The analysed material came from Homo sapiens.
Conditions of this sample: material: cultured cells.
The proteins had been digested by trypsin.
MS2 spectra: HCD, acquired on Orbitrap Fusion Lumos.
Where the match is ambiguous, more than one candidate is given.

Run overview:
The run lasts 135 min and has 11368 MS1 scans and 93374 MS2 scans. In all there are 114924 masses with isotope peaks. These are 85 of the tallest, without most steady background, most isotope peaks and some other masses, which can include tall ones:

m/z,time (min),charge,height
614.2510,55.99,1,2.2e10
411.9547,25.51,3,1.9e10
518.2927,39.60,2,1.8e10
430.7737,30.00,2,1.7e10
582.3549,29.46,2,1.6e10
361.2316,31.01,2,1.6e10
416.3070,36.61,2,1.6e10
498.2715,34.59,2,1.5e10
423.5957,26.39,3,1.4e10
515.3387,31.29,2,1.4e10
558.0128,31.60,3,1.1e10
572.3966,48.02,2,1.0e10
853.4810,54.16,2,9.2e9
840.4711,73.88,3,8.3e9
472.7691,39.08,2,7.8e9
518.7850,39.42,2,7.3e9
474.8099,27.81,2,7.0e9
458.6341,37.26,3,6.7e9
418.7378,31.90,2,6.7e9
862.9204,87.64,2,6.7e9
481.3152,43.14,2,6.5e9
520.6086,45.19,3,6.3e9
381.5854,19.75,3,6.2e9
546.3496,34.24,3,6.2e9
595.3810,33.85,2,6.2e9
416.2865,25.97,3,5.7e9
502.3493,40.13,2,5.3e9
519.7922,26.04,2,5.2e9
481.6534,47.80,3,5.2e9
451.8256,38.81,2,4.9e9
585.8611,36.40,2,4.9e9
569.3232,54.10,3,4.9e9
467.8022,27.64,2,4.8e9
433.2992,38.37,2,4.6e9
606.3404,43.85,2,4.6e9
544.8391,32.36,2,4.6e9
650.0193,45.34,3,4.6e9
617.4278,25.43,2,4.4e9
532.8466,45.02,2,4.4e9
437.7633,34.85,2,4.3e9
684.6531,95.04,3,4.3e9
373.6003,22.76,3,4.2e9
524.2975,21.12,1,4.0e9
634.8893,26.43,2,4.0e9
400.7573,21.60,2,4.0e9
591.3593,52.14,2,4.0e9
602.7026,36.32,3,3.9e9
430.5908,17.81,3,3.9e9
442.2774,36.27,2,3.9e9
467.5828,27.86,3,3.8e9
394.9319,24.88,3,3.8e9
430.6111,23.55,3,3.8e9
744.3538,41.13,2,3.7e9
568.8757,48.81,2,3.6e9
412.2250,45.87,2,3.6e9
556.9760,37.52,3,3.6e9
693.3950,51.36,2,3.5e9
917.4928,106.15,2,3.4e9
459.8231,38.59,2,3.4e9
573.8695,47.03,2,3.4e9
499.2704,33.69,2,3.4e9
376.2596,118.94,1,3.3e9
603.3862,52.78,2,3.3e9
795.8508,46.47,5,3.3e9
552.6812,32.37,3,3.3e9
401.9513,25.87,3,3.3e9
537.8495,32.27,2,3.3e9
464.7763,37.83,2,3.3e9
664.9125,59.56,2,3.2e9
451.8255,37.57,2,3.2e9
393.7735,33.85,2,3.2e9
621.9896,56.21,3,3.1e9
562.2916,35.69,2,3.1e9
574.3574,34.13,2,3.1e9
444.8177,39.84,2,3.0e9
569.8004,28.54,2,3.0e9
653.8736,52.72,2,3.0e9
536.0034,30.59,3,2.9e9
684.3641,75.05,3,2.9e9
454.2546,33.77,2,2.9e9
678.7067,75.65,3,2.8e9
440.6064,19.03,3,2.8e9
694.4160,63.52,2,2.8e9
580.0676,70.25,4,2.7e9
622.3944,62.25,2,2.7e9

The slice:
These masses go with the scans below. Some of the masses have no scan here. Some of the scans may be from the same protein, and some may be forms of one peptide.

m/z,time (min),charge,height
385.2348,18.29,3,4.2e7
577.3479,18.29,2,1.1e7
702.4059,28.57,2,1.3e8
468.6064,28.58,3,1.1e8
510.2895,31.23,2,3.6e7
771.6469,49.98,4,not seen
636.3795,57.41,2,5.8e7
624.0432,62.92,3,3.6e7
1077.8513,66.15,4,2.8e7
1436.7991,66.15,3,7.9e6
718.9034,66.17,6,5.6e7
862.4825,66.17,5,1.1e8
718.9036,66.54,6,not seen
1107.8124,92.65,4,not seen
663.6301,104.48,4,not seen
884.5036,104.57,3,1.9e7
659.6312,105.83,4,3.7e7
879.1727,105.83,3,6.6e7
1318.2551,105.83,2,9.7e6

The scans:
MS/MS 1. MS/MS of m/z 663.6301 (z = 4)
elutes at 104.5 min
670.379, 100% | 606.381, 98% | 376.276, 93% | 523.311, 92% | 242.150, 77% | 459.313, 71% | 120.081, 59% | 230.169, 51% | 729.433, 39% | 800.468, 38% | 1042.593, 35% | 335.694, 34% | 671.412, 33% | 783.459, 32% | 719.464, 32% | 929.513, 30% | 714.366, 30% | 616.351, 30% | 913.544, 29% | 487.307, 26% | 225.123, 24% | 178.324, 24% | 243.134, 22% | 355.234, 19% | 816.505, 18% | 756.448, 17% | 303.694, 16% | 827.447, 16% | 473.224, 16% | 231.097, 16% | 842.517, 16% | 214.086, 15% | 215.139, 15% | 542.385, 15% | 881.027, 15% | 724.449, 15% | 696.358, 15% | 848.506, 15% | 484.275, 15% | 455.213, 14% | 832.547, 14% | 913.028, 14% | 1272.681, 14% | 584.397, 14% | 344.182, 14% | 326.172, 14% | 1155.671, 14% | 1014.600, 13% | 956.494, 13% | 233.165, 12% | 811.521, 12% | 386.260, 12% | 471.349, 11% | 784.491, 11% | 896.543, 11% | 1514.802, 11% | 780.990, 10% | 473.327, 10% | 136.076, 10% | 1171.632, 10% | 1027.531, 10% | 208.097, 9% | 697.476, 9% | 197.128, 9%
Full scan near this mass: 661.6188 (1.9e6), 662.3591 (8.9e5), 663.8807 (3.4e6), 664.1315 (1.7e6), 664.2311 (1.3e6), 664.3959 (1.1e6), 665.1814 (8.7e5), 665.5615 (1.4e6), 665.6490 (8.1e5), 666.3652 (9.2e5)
Fragment annotation:
670.379	y(3)
606.381	y(3)-64
376.276	y(1)
523.311	y(2)
242.150	b(2)
459.313	y(2)-64
120.081	immonium F
230.169	cleaved tag
729.433	int. LK(+229.16)EE
335.694	y(3)^2+
783.459	y(4)
719.464	y(4)-64
714.366	b(6)
616.351	int. K(+229.16)EE
487.307	int. K(+229.16)E
225.123	b(2)-17
243.134	int. LE
355.234	b(3)
816.505	y(10)-64^2+
756.448	y(8)^2+
303.694	y(3)-64^2+
827.447	b(7)
473.224	int. LETE
231.097	int. ET
215.139	int. LE-28
542.385	int. ALK(+229.16)
881.027	y(11)-64^2+
724.449	y(8)-64^2+
696.358	b(6)-18
848.506	y(10)^2+
484.275	b(4)
832.547	y(5)-64
913.028	y(11)^2+
344.182	int. LET
326.172	int. LET-18
956.494	b(8)
471.349	int. LK(+229.16)
896.543	y(5)
1027.531	b(9)
Possible identities:
* LQLETEIEALK(+229.16)EELLFM(+15.99)K(+229.16) (confidence 0.99)
Source protein: Keratin, type I cytoskeletal 18 (KRT18, P05783) (or a close relative)

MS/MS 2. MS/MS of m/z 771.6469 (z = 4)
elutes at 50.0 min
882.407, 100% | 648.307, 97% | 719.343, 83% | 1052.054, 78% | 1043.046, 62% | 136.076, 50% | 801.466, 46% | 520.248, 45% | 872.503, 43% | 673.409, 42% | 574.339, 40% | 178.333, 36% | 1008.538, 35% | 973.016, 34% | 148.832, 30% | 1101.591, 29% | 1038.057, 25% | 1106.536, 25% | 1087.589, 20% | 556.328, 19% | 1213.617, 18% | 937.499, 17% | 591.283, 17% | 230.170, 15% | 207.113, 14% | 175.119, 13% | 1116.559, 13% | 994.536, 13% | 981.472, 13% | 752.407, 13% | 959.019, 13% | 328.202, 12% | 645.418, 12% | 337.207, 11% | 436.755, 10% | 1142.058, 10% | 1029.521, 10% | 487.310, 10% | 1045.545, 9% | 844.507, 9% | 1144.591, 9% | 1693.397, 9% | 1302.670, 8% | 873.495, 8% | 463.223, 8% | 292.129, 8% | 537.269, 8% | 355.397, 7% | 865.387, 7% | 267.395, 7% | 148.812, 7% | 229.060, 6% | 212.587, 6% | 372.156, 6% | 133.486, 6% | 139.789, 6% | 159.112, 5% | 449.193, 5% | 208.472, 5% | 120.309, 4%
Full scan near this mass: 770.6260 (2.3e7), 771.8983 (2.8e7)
Fragment annotation:
882.407	y(10)
648.307	y(8)
719.343	y(9)
1052.054	b(20)^2+
1043.046	b(20)-18^2+
136.076	immonium Y
801.466	b(6)
520.248	y(6)
872.503	b(7)
673.409	b(5)
574.339	b(4)
1008.538	b(19)^2+
973.016	b(18)^2+
1101.591	b(21)^2+
1106.536	y(24)^2+
556.328	b(4)-18
937.499	b(17)^2+
591.283	y(7)
230.170	cleaved tag
175.119	y(1)
981.472	y(11)
752.407	b(13)^2+
1142.058	y(25)^2+
487.310	b(3)
844.507	a(7)
1302.670	b(26)-17^2+
463.223	y(5)
292.129	int. YGA
865.387	y(10)-17
Possible identities:
* (+229.16)-SLGSVQAPSYGARPVSSAASVYAGAGGSGSR (confidence 0.99)
Source protein: Keratin, type I cytoskeletal 18 (KRT18, P05783) (or a close relative)

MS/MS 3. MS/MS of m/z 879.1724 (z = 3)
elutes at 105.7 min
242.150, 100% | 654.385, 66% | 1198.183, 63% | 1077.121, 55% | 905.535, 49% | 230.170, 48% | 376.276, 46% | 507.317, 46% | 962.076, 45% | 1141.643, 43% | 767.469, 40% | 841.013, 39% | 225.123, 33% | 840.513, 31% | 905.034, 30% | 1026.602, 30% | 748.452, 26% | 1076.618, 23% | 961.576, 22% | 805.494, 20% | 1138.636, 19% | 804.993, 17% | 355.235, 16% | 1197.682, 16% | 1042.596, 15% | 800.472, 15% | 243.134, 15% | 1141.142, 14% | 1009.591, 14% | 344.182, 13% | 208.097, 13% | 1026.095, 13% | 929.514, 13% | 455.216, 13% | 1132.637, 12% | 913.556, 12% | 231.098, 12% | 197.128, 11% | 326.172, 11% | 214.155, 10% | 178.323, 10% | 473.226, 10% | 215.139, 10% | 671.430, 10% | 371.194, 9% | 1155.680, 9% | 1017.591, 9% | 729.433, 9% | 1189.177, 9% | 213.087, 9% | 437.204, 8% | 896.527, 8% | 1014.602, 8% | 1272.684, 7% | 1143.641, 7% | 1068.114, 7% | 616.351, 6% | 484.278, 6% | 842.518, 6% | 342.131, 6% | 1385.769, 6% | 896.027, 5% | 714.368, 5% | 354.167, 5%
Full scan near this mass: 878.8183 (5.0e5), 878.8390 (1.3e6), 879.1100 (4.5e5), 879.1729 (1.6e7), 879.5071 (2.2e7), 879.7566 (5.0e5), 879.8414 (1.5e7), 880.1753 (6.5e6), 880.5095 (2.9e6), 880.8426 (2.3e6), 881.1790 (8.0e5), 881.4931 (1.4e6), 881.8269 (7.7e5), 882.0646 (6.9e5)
Against scan 1, this peptide measures about 16.00 Da lighter. Shared peaks include scan 1's b(2), b(3), b(4), b(6) and y(1). Shifted by that mass, divided by the ion's charge: that scan's y(2) to 507.317, y(3) to 654.385, y(4) to 767.469, y(8)^2+ to 748.452, y(10)^2+ to 840.513.
Fragment annotation:
242.150	b(2)
654.385	y(3)
1077.121	y(14)^2+ isotope
905.535	y(11)^2+ isotope
230.170	cleaved tag
376.276	y(1)
507.317	y(2)
962.076	y(12)^2+ isotope
767.469	y(4)
841.013	y(10)^2+ isotope
225.123	b(2)-17
840.513	y(10)^2+
905.034	y(11)^2+
1026.602	y(13)^2+ isotope
748.452	y(8)^2+
1076.618	y(14)^2+
961.576	y(12)^2+
805.494	y(9)^2+ isotope
1138.636	y(7)
804.993	y(9)^2+
355.235	b(3)
1197.682	y(16)^2+
243.134	int. LE
1141.142	y(15)^2+
1009.591	y(6)
344.182	int. LET
1026.095	y(13)^2+
1132.637	y(15)-17^2+
231.098	int. ET
326.172	int. LET-18
214.155	a(2)
473.226	int. LETE
215.139	int. LE-28
671.430	int. EALK(+229.16)
371.194	int. QLE
1017.591	y(13)-17^2+
729.433	int. LK(+229.16)EE
1189.177	y(16)-17^2+
213.087	int. ET-18
896.527	y(11)-17^2+
1068.114	y(14)-17^2+
616.351	int. K(+229.16)EE
484.278	b(4)
896.027	y(11)-18^2+
714.368	b(6)
Possible identities:
* LQLETEIEALK(+229.16)EELLFMK(+229.16) (confidence 0.99)
Source protein: Keratin, type I cytoskeletal 18 (KRT18, P05783) (or a close relative)

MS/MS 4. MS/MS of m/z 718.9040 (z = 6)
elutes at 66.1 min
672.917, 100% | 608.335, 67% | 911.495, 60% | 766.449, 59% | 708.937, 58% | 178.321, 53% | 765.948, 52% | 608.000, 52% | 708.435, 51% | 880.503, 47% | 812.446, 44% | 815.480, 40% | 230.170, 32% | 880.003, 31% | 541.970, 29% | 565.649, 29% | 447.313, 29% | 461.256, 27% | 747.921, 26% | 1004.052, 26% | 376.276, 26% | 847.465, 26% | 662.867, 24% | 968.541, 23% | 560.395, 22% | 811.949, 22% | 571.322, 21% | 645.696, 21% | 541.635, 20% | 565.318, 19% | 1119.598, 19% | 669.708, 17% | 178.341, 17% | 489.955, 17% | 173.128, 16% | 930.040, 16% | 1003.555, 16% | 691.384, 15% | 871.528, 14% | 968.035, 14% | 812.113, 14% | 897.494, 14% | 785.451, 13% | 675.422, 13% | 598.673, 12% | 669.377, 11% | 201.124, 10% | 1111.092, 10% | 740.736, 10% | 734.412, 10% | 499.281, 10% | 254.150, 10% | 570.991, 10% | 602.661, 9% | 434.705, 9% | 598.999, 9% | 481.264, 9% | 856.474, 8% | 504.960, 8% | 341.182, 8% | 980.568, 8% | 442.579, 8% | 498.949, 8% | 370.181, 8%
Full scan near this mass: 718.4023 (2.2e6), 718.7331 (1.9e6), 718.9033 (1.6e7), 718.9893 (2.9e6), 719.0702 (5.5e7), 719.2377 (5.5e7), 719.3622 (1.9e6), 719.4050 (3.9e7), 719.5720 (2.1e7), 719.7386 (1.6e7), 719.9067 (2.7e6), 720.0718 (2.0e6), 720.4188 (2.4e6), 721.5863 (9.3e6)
Fragment annotation:
672.917	y(8)^2+
608.335	b(12)^3+ isotope
911.495	b(12)^2+
766.449	y(10)^2+ isotope
708.937	y(9)^2+ isotope
765.948	y(10)^2+
608.000	b(12)^3+
708.435	y(9)^2+
880.503	y(12)^2+ isotope
815.480	y(11)^2+
230.170	cleaved tag
880.003	y(12)^2+
541.970	b(10)^3+ isotope
565.649	b(11)^3+ isotope
447.313	y(2)
461.256	b(8)^3+
747.921	b(9)^2+
1004.052	b(14)^2+ isotope
376.276	y(1)
847.465	b(11)^2+
662.867	b(7)^2+
968.541	b(13)^2+ isotope
560.395	y(3)
811.949	b(10)^2+
645.696	b(13)^3+
541.635	b(10)^3+
565.318	b(11)^3+
669.708	b(14)^3+ isotope
173.128	int. TV-28
1003.555	b(14)^2+
691.384	b(8)^2+
968.035	b(13)^2+
675.422	y(4)
669.377	b(14)^3+
201.124	int. TV
499.281	b(9)^3+ isotope
434.705	b(5)^2+
498.949	b(9)^3+
370.181	b(4)^2+
Possible identities:
* (+229.16)-NHEEEVK(+229.16)GLQAQIASSGLTVEVDAPK(+229.16)SQDLAK(+229.16) (confidence 0.99)
Source protein: Keratin, type I cytoskeletal 18 (KRT18, P05783) (or a close relative)

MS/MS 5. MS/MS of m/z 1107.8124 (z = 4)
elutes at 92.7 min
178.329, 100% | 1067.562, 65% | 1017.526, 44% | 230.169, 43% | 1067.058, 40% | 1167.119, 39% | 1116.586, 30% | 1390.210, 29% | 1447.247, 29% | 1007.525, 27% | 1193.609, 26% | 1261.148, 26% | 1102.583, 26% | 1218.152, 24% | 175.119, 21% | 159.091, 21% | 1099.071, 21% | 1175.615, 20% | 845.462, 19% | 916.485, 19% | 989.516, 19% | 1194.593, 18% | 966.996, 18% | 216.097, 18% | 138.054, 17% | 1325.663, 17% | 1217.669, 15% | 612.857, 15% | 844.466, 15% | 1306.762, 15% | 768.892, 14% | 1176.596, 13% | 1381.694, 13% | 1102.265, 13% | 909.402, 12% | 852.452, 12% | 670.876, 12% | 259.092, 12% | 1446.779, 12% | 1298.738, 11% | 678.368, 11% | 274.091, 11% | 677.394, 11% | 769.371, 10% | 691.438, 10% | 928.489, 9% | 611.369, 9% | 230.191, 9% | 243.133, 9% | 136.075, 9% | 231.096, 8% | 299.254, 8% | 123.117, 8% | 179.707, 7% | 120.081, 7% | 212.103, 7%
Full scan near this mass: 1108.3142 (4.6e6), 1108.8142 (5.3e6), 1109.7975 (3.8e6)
Fragment annotation:
1067.562	y(20)^2+ isotope
1017.526	y(19)^2+
230.169	cleaved tag
1067.058	y(20)^2+
1167.119	y(22)^2+
1116.586	y(21)^2+
1390.210	y(26)^2+
1007.525	b(6)
1193.609	b(7)
1261.148	y(24)^2+
175.119	y(1)
159.091	immonium W
1175.615	b(7)-18
916.485	y(17)^2+
989.516	b(6)-18
966.996	y(18)^2+
216.097	int. SQ
1325.663	y(25)^2+
844.466	b(5)
768.892	b(10)^2+
1176.596	b(7)-17
1381.694	y(26)-17^2+
852.452	y(16)^2+
259.092	b(2)
243.133	int. EL
136.075	immonium Y
231.096	a(2)
Possible identities:
* EELDK(+229.16)YWSQQIEESTTVVTTQSAEVGAAETTLTELRR (confidence 0.90)
Source protein: Keratin, type I cytoskeletal 18 (KRT18, P05783) (or a close relative)

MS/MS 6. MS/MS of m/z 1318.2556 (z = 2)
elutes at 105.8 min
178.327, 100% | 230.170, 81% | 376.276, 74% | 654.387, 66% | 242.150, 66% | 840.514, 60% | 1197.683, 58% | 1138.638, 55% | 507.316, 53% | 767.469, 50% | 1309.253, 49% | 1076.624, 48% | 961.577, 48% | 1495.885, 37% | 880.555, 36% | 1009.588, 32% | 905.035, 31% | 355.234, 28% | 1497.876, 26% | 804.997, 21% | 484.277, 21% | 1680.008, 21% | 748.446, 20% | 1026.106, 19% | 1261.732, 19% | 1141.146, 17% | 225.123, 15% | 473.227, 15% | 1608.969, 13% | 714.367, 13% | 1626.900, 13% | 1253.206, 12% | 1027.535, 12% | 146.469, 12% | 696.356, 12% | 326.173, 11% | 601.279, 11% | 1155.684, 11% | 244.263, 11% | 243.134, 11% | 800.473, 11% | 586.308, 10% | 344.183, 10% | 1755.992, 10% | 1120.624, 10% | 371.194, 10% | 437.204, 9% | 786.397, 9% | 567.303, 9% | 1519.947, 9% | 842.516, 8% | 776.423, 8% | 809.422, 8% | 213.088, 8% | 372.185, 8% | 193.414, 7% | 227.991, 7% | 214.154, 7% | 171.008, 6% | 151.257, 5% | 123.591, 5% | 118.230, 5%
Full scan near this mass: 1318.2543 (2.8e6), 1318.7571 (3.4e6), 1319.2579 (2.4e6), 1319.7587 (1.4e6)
Same neutral mass as scan 3, in a different charge state and at about the same time. The peaks in common include scan 3's y(9)^2+, y(10)^2+, y(11)^2+, y(12)^2+, y(13)^2+, y(14)^2+, y(15)^2+ and y(16)^2+.
Fragment annotation:
230.170	cleaved tag
376.276	y(1)
654.387	y(3)
242.150	b(2)
840.514	y(10)^2+
1197.683	y(16)^2+
1138.638	y(7)
507.316	y(2)
767.469	y(4)
1309.253	precursor-18^2+
1076.624	y(14)^2+
961.577	y(12)^2+
1495.885	y(8)
880.555	y(5)
1009.588	y(6)
905.035	y(11)^2+
355.234	b(3)
1497.876	b(11)
804.997	y(9)^2+
484.277	b(4)
1680.008	y(10)
1026.106	y(13)^2+
1141.146	y(15)^2+
225.123	b(2)-17
473.227	int. LETE
1608.969	y(9)
714.367	b(6)
1626.900	b(12)
1253.206	y(17)-17^2+
1027.535	b(9)
696.356	b(6)-18
326.173	int. LET-18
243.134	int. LE
344.183	int. LET
1120.624	y(7)-18
371.194	int. QLE
214.154	a(2)
Possible identities:
* LQLETEIEALK(+229.16)EELLFMK(+229.16) (confidence 0.99)
Source protein: Keratin, type I cytoskeletal 18 (KRT18, P05783) (or a close relative)

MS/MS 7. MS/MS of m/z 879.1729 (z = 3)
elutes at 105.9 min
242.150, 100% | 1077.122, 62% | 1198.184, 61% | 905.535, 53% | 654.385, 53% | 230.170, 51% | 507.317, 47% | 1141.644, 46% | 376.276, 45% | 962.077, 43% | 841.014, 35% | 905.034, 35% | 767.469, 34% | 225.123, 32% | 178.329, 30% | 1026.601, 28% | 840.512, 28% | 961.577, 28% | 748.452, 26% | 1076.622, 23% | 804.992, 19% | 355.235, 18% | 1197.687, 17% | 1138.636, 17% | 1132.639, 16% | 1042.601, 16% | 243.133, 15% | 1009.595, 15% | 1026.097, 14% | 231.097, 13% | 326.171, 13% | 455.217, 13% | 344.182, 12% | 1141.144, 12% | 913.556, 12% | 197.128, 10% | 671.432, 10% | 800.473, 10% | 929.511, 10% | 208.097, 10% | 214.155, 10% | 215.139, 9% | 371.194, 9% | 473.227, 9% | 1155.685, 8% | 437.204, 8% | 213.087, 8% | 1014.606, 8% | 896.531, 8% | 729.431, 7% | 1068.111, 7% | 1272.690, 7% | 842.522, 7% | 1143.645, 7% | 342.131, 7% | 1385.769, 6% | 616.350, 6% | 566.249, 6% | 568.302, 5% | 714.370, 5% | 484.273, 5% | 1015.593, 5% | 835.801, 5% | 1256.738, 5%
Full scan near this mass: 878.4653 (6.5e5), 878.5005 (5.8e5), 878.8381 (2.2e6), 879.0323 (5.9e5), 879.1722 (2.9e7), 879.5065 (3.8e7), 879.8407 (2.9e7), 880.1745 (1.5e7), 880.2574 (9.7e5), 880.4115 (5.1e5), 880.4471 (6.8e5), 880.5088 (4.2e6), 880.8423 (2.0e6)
Same neutral mass as scan 6, in a different charge state and at about the same time. Recurring here: scan 6's y(9)^2+, y(10)^2+, y(11)^2+, y(12)^2+, y(13)^2+, y(14)^2+, y(15)^2+ and y(16)^2+.
Fragment annotation:
242.150	b(2)
905.535	y(11)^2+ isotope
654.385	y(3)
230.170	cleaved tag
507.317	y(2)
376.276	y(1)
962.077	y(12)^2+ isotope
841.014	y(10)^2+ isotope
905.034	y(11)^2+
767.469	y(4)
225.123	b(2)-17
1026.601	y(13)^2+ isotope
840.512	y(10)^2+
961.577	y(12)^2+
748.452	y(8)^2+
1076.622	y(14)^2+
804.992	y(9)^2+
355.235	b(3)
1197.687	y(16)^2+
1138.636	y(7)
1132.639	y(15)-17^2+
243.133	int. LE
1009.595	y(6)
1026.097	y(13)^2+
231.097	int. ET
326.171	int. LET-18
344.182	int. LET
1141.144	y(15)^2+
671.432	int. EALK(+229.16)
214.155	a(2)
215.139	int. LE-28
371.194	int. QLE
473.227	int. LETE
213.087	int. ET-18
729.431	int. LK(+229.16)EE
1068.111	y(14)-17^2+
616.350	int. K(+229.16)EE
568.302	b(5)-17
714.370	b(6)
484.273	b(4)
Possible identities:
* LQLETEIEALK(+229.16)EELLFMK(+229.16) (confidence 0.99)
Source protein: Keratin, type I cytoskeletal 18 (KRT18, P05783) (or a close relative)

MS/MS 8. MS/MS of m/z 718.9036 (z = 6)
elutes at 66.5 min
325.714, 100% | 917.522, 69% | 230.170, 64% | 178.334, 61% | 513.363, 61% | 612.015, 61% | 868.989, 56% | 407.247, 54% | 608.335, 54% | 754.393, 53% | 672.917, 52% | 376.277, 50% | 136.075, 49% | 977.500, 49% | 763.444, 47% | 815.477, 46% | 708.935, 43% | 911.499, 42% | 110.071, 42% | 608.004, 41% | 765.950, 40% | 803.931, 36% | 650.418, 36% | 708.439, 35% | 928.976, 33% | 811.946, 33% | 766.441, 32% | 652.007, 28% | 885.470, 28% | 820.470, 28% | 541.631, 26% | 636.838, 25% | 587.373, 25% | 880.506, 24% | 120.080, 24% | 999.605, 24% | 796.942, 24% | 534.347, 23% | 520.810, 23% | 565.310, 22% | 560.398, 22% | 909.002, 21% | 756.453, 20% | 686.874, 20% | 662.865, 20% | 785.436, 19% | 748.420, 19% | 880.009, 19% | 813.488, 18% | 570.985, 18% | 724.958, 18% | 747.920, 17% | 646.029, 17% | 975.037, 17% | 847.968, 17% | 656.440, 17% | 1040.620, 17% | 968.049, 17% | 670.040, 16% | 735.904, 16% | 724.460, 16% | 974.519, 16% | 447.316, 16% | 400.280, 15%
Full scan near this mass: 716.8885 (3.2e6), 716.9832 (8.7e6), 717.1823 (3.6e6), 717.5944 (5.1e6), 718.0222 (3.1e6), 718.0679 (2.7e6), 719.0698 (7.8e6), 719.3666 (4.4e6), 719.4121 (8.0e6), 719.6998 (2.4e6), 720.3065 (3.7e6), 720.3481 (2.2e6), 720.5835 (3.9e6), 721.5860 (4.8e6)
Same precursor as scan 4 and at about the same time. Recurring here: scan 4's y(1), y(2), y(3), y(8)^2+, y(9)^2+, y(10)^2+, y(11)^2+ and y(12)^2+.
Fragment annotation:
230.170	cleaved tag
608.335	b(12)^3+ isotope
672.917	y(8)^2+
376.277	y(1)
815.477	y(11)^2+
708.935	y(9)^2+ isotope
911.499	b(12)^2+
110.071	immonium H
608.004	b(12)^3+
765.950	y(10)^2+
708.439	y(9)^2+
811.946	b(10)^2+
541.631	b(10)^3+
880.506	y(12)^2+ isotope
565.310	b(11)^3+
560.398	y(3)
662.865	b(7)^2+
785.436	int. PK(+229.16)SQD
748.420	b(9)^2+ isotope
880.009	y(12)^2+
747.920	b(9)^2+
968.049	b(13)^2+
447.316	y(2)
Possible identities:
* (+229.16)-NHEEEVK(+229.16)GLQAQIASSGLTVEVDAPK(+229.16)SQDLAK(+229.16) (confidence 0.90)
Source protein: Keratin, type I cytoskeletal 18 (KRT18, P05783) (or a close relative)

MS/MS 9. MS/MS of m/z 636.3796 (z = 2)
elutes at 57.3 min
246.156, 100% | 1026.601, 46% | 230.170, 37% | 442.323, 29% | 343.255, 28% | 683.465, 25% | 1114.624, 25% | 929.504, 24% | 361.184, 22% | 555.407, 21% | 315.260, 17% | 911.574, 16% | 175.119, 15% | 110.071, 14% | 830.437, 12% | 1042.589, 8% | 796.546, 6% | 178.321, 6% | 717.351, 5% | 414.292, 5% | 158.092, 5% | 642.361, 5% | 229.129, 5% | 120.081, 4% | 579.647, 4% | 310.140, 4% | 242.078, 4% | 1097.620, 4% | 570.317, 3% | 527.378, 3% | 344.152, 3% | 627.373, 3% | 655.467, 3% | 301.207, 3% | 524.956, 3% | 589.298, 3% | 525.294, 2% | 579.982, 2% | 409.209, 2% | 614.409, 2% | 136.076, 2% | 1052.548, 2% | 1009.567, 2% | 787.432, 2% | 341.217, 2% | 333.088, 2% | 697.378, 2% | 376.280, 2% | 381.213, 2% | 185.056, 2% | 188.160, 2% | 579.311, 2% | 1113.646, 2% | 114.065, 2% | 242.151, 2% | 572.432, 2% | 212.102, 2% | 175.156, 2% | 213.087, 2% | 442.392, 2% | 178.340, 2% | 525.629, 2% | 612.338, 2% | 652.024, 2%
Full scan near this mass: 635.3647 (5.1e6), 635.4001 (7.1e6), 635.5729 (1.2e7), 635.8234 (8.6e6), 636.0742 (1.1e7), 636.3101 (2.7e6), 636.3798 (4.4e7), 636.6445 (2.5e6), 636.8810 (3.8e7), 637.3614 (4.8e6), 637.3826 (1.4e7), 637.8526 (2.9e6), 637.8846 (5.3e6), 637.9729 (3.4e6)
Fragment annotation:
246.156	y(2)
1026.601	b(7)
230.170	cleaved tag
442.323	b(2)
343.255	b(1)
683.465	b(4)
929.504	y(8)
361.184	y(3)
555.407	b(3)
315.260	a(1)
911.574	b(6)
175.119	y(1)
830.437	y(7)
796.546	b(5)
717.351	y(6)
158.092	y(1)-17
229.129	y(2)-17
344.152	y(3)-17
627.373	precursor-18^2+
655.467	a(4)
589.298	y(5)
1009.567	b(7)-17
341.217	int. VLQ
242.151	int. LQ
Possible identities:
* (+229.16)-IVLQIDN(+0.98)AR (confidence 0.99)
Source protein: Keratin, type I cytoskeletal 18 (KRT18, P05783) (or a close relative)

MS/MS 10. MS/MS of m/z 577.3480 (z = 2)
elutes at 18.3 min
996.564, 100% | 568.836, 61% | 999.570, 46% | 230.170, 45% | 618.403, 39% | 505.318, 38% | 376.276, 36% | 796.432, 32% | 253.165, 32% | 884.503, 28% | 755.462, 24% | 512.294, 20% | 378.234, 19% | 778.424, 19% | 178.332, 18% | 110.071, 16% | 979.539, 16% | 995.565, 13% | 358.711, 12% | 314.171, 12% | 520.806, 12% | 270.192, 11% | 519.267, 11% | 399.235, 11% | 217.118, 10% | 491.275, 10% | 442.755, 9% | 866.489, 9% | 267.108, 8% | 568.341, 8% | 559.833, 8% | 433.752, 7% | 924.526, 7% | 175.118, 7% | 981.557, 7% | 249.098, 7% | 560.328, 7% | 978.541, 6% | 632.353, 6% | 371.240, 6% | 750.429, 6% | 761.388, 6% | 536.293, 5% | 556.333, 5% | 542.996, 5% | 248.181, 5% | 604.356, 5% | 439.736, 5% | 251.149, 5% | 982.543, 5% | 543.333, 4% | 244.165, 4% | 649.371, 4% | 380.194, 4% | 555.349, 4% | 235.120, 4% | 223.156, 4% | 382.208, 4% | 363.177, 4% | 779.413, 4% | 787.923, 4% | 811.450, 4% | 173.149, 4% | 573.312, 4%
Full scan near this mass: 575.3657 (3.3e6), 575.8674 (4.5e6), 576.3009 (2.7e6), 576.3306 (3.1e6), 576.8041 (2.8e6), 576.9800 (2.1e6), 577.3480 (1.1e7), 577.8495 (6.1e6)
Fragment annotation:
568.836	precursor-17^2+
230.170	cleaved tag
618.403	y(3)
505.318	y(2)
376.276	y(1)
253.165	b(2)-17
884.503	y(5)
755.462	y(4)
512.294	y(6)-17^2+
378.234	y(4)^2+
778.424	b(6)
110.071	immonium H
520.806	y(6)^2+
270.192	b(2)
519.267	b(4)-17
399.235	b(3)
442.755	y(5)^2+
866.489	y(5)-18
267.108	int. EH
568.341	precursor-18^2+
433.752	y(5)-18^2+
249.098	int. EH-18
632.353	b(5)-17
371.240	a(3)
750.429	a(6)
761.388	b(6)-17
536.293	b(4)
251.149	int. HL
649.371	b(5)
380.194	int. EHL
223.156	int. HL-28
382.208	b(3)-17
Possible identities:
* IREHLEK(+229.16) (confidence 0.90)
* LREHIEK(+229.16) (confidence 0.05)
Source protein: Keratin, type I cytoskeletal 18 (KRT18, P05783) (or a close relative)

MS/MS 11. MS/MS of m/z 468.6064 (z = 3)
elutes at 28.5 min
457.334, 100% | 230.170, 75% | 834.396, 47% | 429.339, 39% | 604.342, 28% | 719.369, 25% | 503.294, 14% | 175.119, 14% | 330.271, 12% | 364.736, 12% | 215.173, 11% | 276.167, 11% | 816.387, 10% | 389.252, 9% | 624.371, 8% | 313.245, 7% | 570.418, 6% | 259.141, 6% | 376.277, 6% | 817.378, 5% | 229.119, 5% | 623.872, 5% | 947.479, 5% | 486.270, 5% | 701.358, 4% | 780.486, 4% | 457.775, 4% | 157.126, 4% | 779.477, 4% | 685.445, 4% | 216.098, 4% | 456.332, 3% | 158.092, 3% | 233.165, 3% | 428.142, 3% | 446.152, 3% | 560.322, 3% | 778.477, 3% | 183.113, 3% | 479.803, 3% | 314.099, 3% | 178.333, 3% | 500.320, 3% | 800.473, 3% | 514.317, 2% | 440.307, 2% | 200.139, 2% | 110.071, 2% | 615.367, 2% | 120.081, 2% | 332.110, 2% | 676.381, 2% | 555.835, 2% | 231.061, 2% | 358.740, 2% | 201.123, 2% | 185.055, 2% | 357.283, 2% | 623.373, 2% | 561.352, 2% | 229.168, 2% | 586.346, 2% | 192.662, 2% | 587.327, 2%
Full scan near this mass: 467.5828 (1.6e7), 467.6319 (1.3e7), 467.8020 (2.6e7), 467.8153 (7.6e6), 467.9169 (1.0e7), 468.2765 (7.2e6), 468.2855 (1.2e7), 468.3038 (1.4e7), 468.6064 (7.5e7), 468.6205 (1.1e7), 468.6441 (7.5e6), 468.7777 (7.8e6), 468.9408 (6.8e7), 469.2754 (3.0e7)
Fragment annotation:
457.334	b(2)
230.170	cleaved tag
834.396	y(7)
429.339	a(2)
604.342	y(5)
719.369	y(6)
503.294	y(4)
175.119	y(1)
330.271	a(1)
276.167	y(2)
816.387	y(7)-18
389.252	y(3)
570.418	b(3)
259.141	y(2)-17
229.119	int. ID
947.479	y(8)
486.270	y(4)-17
701.358	y(6)-18
685.445	b(4)
216.098	int. TN
158.092	y(1)-17
446.152	int. DDTN
314.099	int. DDT-18
800.473	b(5)
440.307	b(2)-17
332.110	int. DDT
231.061	int. DD
201.123	int. ID-28
229.168	b(2)^2+
Possible identities:
* K(+229.16)VIDDTNITR (confidence 0.90)
* (+229.16)-KVIDDTNITR (confidence 0.05)
Source protein: Keratin, type I cytoskeletal 18 (KRT18, P05783) (or a close relative)

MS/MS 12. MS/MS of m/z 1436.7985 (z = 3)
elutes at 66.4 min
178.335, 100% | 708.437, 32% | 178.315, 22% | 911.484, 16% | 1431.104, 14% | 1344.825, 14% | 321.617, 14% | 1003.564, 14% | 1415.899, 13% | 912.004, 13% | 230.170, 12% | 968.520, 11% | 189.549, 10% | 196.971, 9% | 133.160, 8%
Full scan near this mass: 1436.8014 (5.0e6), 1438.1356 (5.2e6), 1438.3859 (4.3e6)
The same neutral mass as scan 4, at another charge and at about the same time. Shared peaks include scan 4's b(12)^2+, b(14)^2+ and y(9)^2+.
Fragment annotation:
708.437	y(9)^2+
911.484	b(12)^2+
1431.104	precursor-17^3+
1344.825	y(8)
1003.564	b(14)^2+
230.170	cleaved tag
Possible identities:
* (+229.16)-NHEEEVK(+229.16)GLQAQIASSGLTVEVDAPK(+229.16)SQDLAK(+229.16) (confidence 0.60)
Source protein: Keratin, type I cytoskeletal 18 (KRT18, P05783) (or a close relative), if the peptide is right

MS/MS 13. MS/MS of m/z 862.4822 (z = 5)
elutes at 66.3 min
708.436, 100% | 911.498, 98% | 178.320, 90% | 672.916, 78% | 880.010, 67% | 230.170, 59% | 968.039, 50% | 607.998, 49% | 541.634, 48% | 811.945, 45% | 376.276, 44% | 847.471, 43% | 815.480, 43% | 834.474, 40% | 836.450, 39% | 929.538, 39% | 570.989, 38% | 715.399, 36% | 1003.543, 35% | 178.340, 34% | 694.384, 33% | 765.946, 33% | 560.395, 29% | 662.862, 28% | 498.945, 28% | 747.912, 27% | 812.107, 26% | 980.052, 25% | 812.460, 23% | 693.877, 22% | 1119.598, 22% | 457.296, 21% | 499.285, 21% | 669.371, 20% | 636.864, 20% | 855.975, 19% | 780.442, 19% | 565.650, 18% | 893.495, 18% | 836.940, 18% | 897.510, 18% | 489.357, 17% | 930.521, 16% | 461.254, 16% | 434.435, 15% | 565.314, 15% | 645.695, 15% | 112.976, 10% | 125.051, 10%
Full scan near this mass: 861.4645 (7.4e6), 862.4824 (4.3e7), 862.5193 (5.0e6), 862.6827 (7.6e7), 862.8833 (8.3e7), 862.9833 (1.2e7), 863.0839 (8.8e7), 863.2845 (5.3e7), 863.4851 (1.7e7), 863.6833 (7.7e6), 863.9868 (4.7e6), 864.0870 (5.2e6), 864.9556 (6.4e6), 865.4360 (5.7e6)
The same neutral mass as scan 8, at another charge and at about the same time. Shared peaks include scan 8's b(13)^2+, y(1), y(3), y(8)^2+, y(9)^2+, y(10)^2+, y(11)^2+ and y(12)^2+.
Fragment annotation:
708.436	y(9)^2+
911.498	b(12)^2+
672.916	y(8)^2+
880.010	y(12)^2+
230.170	cleaved tag
968.039	b(13)^2+
607.998	b(12)^3+
541.634	b(10)^3+
811.945	b(10)^2+
376.276	y(1)
847.471	b(11)^2+
815.480	y(11)^2+
929.538	y(13)^2+
1003.543	b(14)^2+
765.946	y(10)^2+
560.395	y(3)
662.862	b(7)^2+
498.945	b(9)^3+
747.912	b(9)^2+
980.052	y(14)^2+
669.371	b(14)^3+
565.650	b(11)^3+ isotope
461.254	b(8)^3+
565.314	b(11)^3+
645.695	b(13)^3+
Possible identities:
* (+229.16)-NHEEEVK(+229.16)GLQAQIASSGLTVEVDAPK(+229.16)SQDLAK(+229.16) (confidence 0.98)
Source protein: Keratin, type I cytoskeletal 18 (KRT18, P05783) (or a close relative)

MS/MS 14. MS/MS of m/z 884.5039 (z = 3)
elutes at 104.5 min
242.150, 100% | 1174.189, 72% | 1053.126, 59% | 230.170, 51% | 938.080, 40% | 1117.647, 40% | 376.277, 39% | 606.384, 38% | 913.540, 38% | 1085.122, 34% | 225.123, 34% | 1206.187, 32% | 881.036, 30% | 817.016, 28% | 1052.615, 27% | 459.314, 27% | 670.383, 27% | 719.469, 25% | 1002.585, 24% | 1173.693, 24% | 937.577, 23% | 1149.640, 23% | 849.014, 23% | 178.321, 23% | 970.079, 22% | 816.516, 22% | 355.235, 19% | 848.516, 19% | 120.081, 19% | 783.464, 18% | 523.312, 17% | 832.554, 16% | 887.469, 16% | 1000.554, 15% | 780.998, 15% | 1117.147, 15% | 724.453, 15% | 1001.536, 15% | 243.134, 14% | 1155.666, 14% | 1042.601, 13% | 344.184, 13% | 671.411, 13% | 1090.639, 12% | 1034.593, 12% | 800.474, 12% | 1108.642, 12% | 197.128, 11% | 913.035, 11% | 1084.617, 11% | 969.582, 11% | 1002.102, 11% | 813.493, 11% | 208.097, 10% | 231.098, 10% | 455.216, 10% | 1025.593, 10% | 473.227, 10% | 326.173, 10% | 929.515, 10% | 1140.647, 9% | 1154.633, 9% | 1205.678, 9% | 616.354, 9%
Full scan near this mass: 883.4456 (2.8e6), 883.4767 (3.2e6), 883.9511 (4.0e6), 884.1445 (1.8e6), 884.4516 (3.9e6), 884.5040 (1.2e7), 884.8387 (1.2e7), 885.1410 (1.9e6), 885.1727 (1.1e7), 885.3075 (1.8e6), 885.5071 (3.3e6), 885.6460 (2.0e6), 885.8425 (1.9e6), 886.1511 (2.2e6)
Same neutral mass as scan 1, in a different charge state and at about the same time. The peaks in common include that scan's b(2), b(3), y(1), y(2), y(3), y(4), y(10)^2+ and y(11)^2+.
Fragment annotation:
242.150	b(2)
1053.126	y(14)-64^2+ isotope
230.170	cleaved tag
938.080	y(12)-64^2+ isotope
376.277	y(1)
606.384	y(3)-64
225.123	b(2)-17
881.036	y(11)-64^2+
817.016	y(10)-64^2+ isotope
1052.615	y(14)-64^2+
459.314	y(2)-64
670.383	y(3)
719.469	y(4)-64
1173.693	y(16)-64^2+
937.577	y(12)-64^2+
849.014	y(10)^2+ isotope
970.079	y(12)^2+ isotope
816.516	y(10)-64^2+
355.235	b(3)
848.516	y(10)^2+
120.081	immonium F
783.464	y(4)
523.312	y(2)
832.554	y(5)-64
344.184	int. LET
1090.639	y(7)-64
913.035	y(11)^2+
1084.617	y(14)^2+
969.582	y(12)^2+
1025.593	y(6)
473.227	int. LETE
326.173	int. LET-18
1154.633	y(7)
1205.678	y(16)^2+
616.354	int. K(+229.16)EE
Possible identities:
* LQLETEIEALK(+229.16)EELLFM(+15.99)K(+229.16) (confidence 0.99)
Source protein: Keratin, type I cytoskeletal 18 (KRT18, P05783) (or a close relative)

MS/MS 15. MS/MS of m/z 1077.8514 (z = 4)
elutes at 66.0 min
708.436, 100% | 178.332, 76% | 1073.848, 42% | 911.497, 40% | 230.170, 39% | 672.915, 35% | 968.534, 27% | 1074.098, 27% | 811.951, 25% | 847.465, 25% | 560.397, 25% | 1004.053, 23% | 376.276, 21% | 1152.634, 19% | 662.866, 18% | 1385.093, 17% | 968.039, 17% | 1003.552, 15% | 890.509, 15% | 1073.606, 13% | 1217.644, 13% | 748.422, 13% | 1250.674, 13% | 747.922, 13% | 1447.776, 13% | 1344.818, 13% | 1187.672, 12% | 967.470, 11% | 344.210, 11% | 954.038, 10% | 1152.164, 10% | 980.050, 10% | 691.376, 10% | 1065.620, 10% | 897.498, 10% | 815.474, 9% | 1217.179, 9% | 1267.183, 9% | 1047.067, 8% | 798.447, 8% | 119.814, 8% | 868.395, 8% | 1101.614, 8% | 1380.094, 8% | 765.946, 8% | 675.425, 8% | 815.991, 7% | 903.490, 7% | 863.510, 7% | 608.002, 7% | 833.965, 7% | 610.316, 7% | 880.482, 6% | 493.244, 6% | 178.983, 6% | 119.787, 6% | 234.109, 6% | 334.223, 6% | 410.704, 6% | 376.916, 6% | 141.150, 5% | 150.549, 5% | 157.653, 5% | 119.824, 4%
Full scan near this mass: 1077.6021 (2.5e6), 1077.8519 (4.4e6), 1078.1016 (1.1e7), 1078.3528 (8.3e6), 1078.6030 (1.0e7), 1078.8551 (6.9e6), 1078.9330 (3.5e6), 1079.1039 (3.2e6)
Same neutral mass as scan 8, in a different charge state. The peaks in common include that scan's b(12)^3+, b(13)^2+, y(1), y(3), y(8)^2+, y(9)^2+, y(10)^2+ and y(11)^2+.
Fragment annotation:
708.436	y(9)^2+
1073.848	precursor-17^4+ isotope
911.497	b(12)^2+
230.170	cleaved tag
672.915	y(8)^2+
968.534	b(13)^2+ isotope
1074.098	precursor-17^4+ 2nd isotope
811.951	b(10)^2+
847.465	b(11)^2+
560.397	y(3)
1004.053	b(14)^2+ isotope
376.276	y(1)
662.866	b(7)^2+
968.039	b(13)^2+
1003.552	b(14)^2+
890.509	y(6)
1073.606	precursor-17^4+
1217.644	b(19)-17^2+
748.422	b(9)^2+ isotope
747.922	b(9)^2+
1344.818	y(8)
1187.672	y(19)^2+
967.470	b(6)
344.210	b(1)
1152.164	y(18)^2+
980.050	y(14)^2+
691.376	b(8)^2+
815.474	y(11)^2+
1217.179	b(19)-18^2+
1267.183	b(20)-17^2+
1047.067	b(15)^2+
868.395	b(5)
765.946	y(10)^2+
675.425	y(4)
608.002	b(12)^3+
610.316	b(3)
Possible identities:
* (+229.16)-NHEEEVK(+229.16)GLQAQIASSGLTVEVDAPK(+229.16)SQDLAK(+229.16) (confidence 0.99)
Source protein: Keratin, type I cytoskeletal 18 (KRT18, P05783) (or a close relative)

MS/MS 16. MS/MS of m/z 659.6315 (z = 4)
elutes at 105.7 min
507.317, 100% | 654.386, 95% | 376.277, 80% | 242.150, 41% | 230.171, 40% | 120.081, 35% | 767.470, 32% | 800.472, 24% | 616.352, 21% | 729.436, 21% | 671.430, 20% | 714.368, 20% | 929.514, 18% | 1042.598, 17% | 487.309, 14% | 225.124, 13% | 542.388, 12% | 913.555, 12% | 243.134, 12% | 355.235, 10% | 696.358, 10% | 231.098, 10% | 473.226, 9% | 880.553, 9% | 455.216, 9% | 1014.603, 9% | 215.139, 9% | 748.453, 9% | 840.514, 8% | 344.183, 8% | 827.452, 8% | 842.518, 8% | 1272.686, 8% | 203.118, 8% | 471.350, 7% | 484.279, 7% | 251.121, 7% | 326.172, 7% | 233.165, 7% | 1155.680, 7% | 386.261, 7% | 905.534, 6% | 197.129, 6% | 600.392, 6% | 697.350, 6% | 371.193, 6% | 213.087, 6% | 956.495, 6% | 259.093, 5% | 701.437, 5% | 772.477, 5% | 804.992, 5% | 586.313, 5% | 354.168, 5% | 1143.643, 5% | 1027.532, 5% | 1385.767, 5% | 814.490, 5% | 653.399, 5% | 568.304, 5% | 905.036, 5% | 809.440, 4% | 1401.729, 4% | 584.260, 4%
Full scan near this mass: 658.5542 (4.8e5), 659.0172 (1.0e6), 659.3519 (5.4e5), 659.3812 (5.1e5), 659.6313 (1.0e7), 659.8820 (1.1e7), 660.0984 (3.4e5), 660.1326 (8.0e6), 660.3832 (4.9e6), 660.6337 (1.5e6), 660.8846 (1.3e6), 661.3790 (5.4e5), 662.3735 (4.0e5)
Same neutral mass as scan 7, at another charge and at about the same time. Shared peaks include that scan's y(1), y(2), y(3), y(4), y(8)^2+, y(9)^2+, y(10)^2+ and y(11)^2+.
Fragment annotation:
507.317	y(2)
654.386	y(3)
376.277	y(1)
242.150	b(2)
230.171	cleaved tag
120.081	immonium F
767.470	y(4)
616.352	int. K(+229.16)EE
729.436	int. LK(+229.16)EE
671.430	int. EALK(+229.16)
714.368	b(6)
487.309	int. K(+229.16)E
225.124	b(2)-17
542.388	int. ALK(+229.16)
243.134	int. LE
355.235	b(3)
696.358	b(6)-18
231.098	int. ET
473.226	int. LETE
880.553	y(5)
215.139	int. LE-28
748.453	y(8)^2+
840.514	y(10)^2+
344.183	int. LET
827.452	b(7)
471.350	int. LK(+229.16)
484.279	b(4)
326.172	int. LET-18
905.534	y(11)^2+ isotope
600.392	int. LK(+229.16)E
371.193	int. QLE
213.087	int. ET-18
956.495	b(8)
259.093	int. EE
804.992	y(9)^2+
1027.532	b(9)
568.304	b(5)-17
905.036	y(11)^2+
809.440	b(7)-18
Possible identities:
* LQLETEIEALK(+229.16)EELLFMK(+229.16) (confidence 0.99)
Source protein: Keratin, type I cytoskeletal 18 (KRT18, P05783) (or a close relative)

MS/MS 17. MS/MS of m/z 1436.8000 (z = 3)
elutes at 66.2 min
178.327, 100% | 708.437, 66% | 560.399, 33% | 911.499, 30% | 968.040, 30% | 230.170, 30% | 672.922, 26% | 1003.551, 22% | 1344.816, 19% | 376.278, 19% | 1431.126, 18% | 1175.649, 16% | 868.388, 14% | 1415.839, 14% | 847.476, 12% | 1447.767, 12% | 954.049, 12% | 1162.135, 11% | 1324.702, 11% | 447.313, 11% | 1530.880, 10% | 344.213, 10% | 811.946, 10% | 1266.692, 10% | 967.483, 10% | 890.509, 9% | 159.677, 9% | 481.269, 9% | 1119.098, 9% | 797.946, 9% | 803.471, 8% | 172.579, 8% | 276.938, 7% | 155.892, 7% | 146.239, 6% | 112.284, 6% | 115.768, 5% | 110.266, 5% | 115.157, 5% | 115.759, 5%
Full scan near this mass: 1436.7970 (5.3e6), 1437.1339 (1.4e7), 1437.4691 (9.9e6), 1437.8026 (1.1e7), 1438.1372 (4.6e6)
The same neutral mass as scan 8, in a different charge state and at about the same time. The peaks in common include that scan's b(10)^2+, b(12)^2+, b(13)^2+, y(1), y(2), y(3), y(8)^2+ and y(9)^2+.
Fragment annotation:
708.437	y(9)^2+
560.399	y(3)
911.499	b(12)^2+
968.040	b(13)^2+
230.170	cleaved tag
672.922	y(8)^2+
1003.551	b(14)^2+
1344.816	y(8)
376.278	y(1)
1431.126	precursor-17^3+
1175.649	b(18)^2+
868.388	b(5)
1415.839	y(9)
847.476	b(11)^2+
1324.702	b(7)
447.313	y(2)
1530.880	y(10)
344.213	b(1)
811.946	b(10)^2+
1266.692	b(20)-18^2+
967.483	b(6)
890.509	y(6)
481.269	b(2)
1119.098	b(17)^2+
803.471	y(5)
Possible identities:
* (+229.16)-NHEEEVK(+229.16)GLQAQIASSGLTVEVDAPK(+229.16)SQDLAK(+229.16) (confidence 0.99)
Source protein: Keratin, type I cytoskeletal 18 (KRT18, P05783) (or a close relative)

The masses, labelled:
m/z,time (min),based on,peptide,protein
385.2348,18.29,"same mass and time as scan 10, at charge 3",IREHLEK(+229.16),KRT18 (or a close relative)
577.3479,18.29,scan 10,IREHLEK(+229.16),KRT18 (or a close relative)
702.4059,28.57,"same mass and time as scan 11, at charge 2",K(+229.16)VIDDTNITR (site uncertain),KRT18 (or a close relative)
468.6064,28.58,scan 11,K(+229.16)VIDDTNITR (site uncertain),KRT18 (or a close relative)
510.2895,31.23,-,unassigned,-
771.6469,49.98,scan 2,(+229.16)-SLGSVQAPSYGARPVSSAASVYAGAGGSGSR,KRT18 (or a close relative)
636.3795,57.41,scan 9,(+229.16)-IVLQIDN(+0.98)AR,KRT18 (or a close relative)
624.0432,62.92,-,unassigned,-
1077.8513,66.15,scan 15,(+229.16)-NHEEEVK(+229.16)GLQAQIASSGLTVEVDAPK(+229.16)SQDLAK(+229.16),KRT18 (or a close relative)
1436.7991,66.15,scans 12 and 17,(+229.16)-NHEEEVK(+229.16)GLQAQIASSGLTVEVDAPK(+229.16)SQDLAK(+229.16),KRT18 (or a close relative)
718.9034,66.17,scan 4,(+229.16)-NHEEEVK(+229.16)GLQAQIASSGLTVEVDAPK(+229.16)SQDLAK(+229.16),KRT18 (or a close relative)
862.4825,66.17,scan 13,(+229.16)-NHEEEVK(+229.16)GLQAQIASSGLTVEVDAPK(+229.16)SQDLAK(+229.16),KRT18 (or a close relative)
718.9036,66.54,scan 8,(+229.16)-NHEEEVK(+229.16)GLQAQIASSGLTVEVDAPK(+229.16)SQDLAK(+229.16),KRT18 (or a close relative)
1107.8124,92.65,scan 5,EELDK(+229.16)YWSQQIEESTTVVTTQSAEVGAAETTLTELRR,KRT18 (or a close relative)
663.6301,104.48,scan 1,LQLETEIEALK(+229.16)EELLFM(+15.99)K(+229.16),KRT18 (or a close relative)
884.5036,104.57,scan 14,LQLETEIEALK(+229.16)EELLFM(+15.99)K(+229.16),KRT18 (or a close relative)
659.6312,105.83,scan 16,LQLETEIEALK(+229.16)EELLFMK(+229.16),KRT18 (or a close relative)
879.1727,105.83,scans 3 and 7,LQLETEIEALK(+229.16)EELLFMK(+229.16),KRT18 (or a close relative)
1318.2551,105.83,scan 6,LQLETEIEALK(+229.16)EELLFMK(+229.16),KRT18 (or a close relative)

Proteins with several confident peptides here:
- Scans 1, 2, 3, 4, 5, 6, 7, 8, 9, 10, 11, 13, 14, 15, 16 and 17: 7 peptides of Keratin, type I cytoskeletal 18 (KRT18, P05783). These scans cover residues 15-45, 112-118, 150-158, 187-214, 216-247 and 265-301 of its 430 residues. 2 of the peptides could also come from a close relative. Scan 12 may belong here too.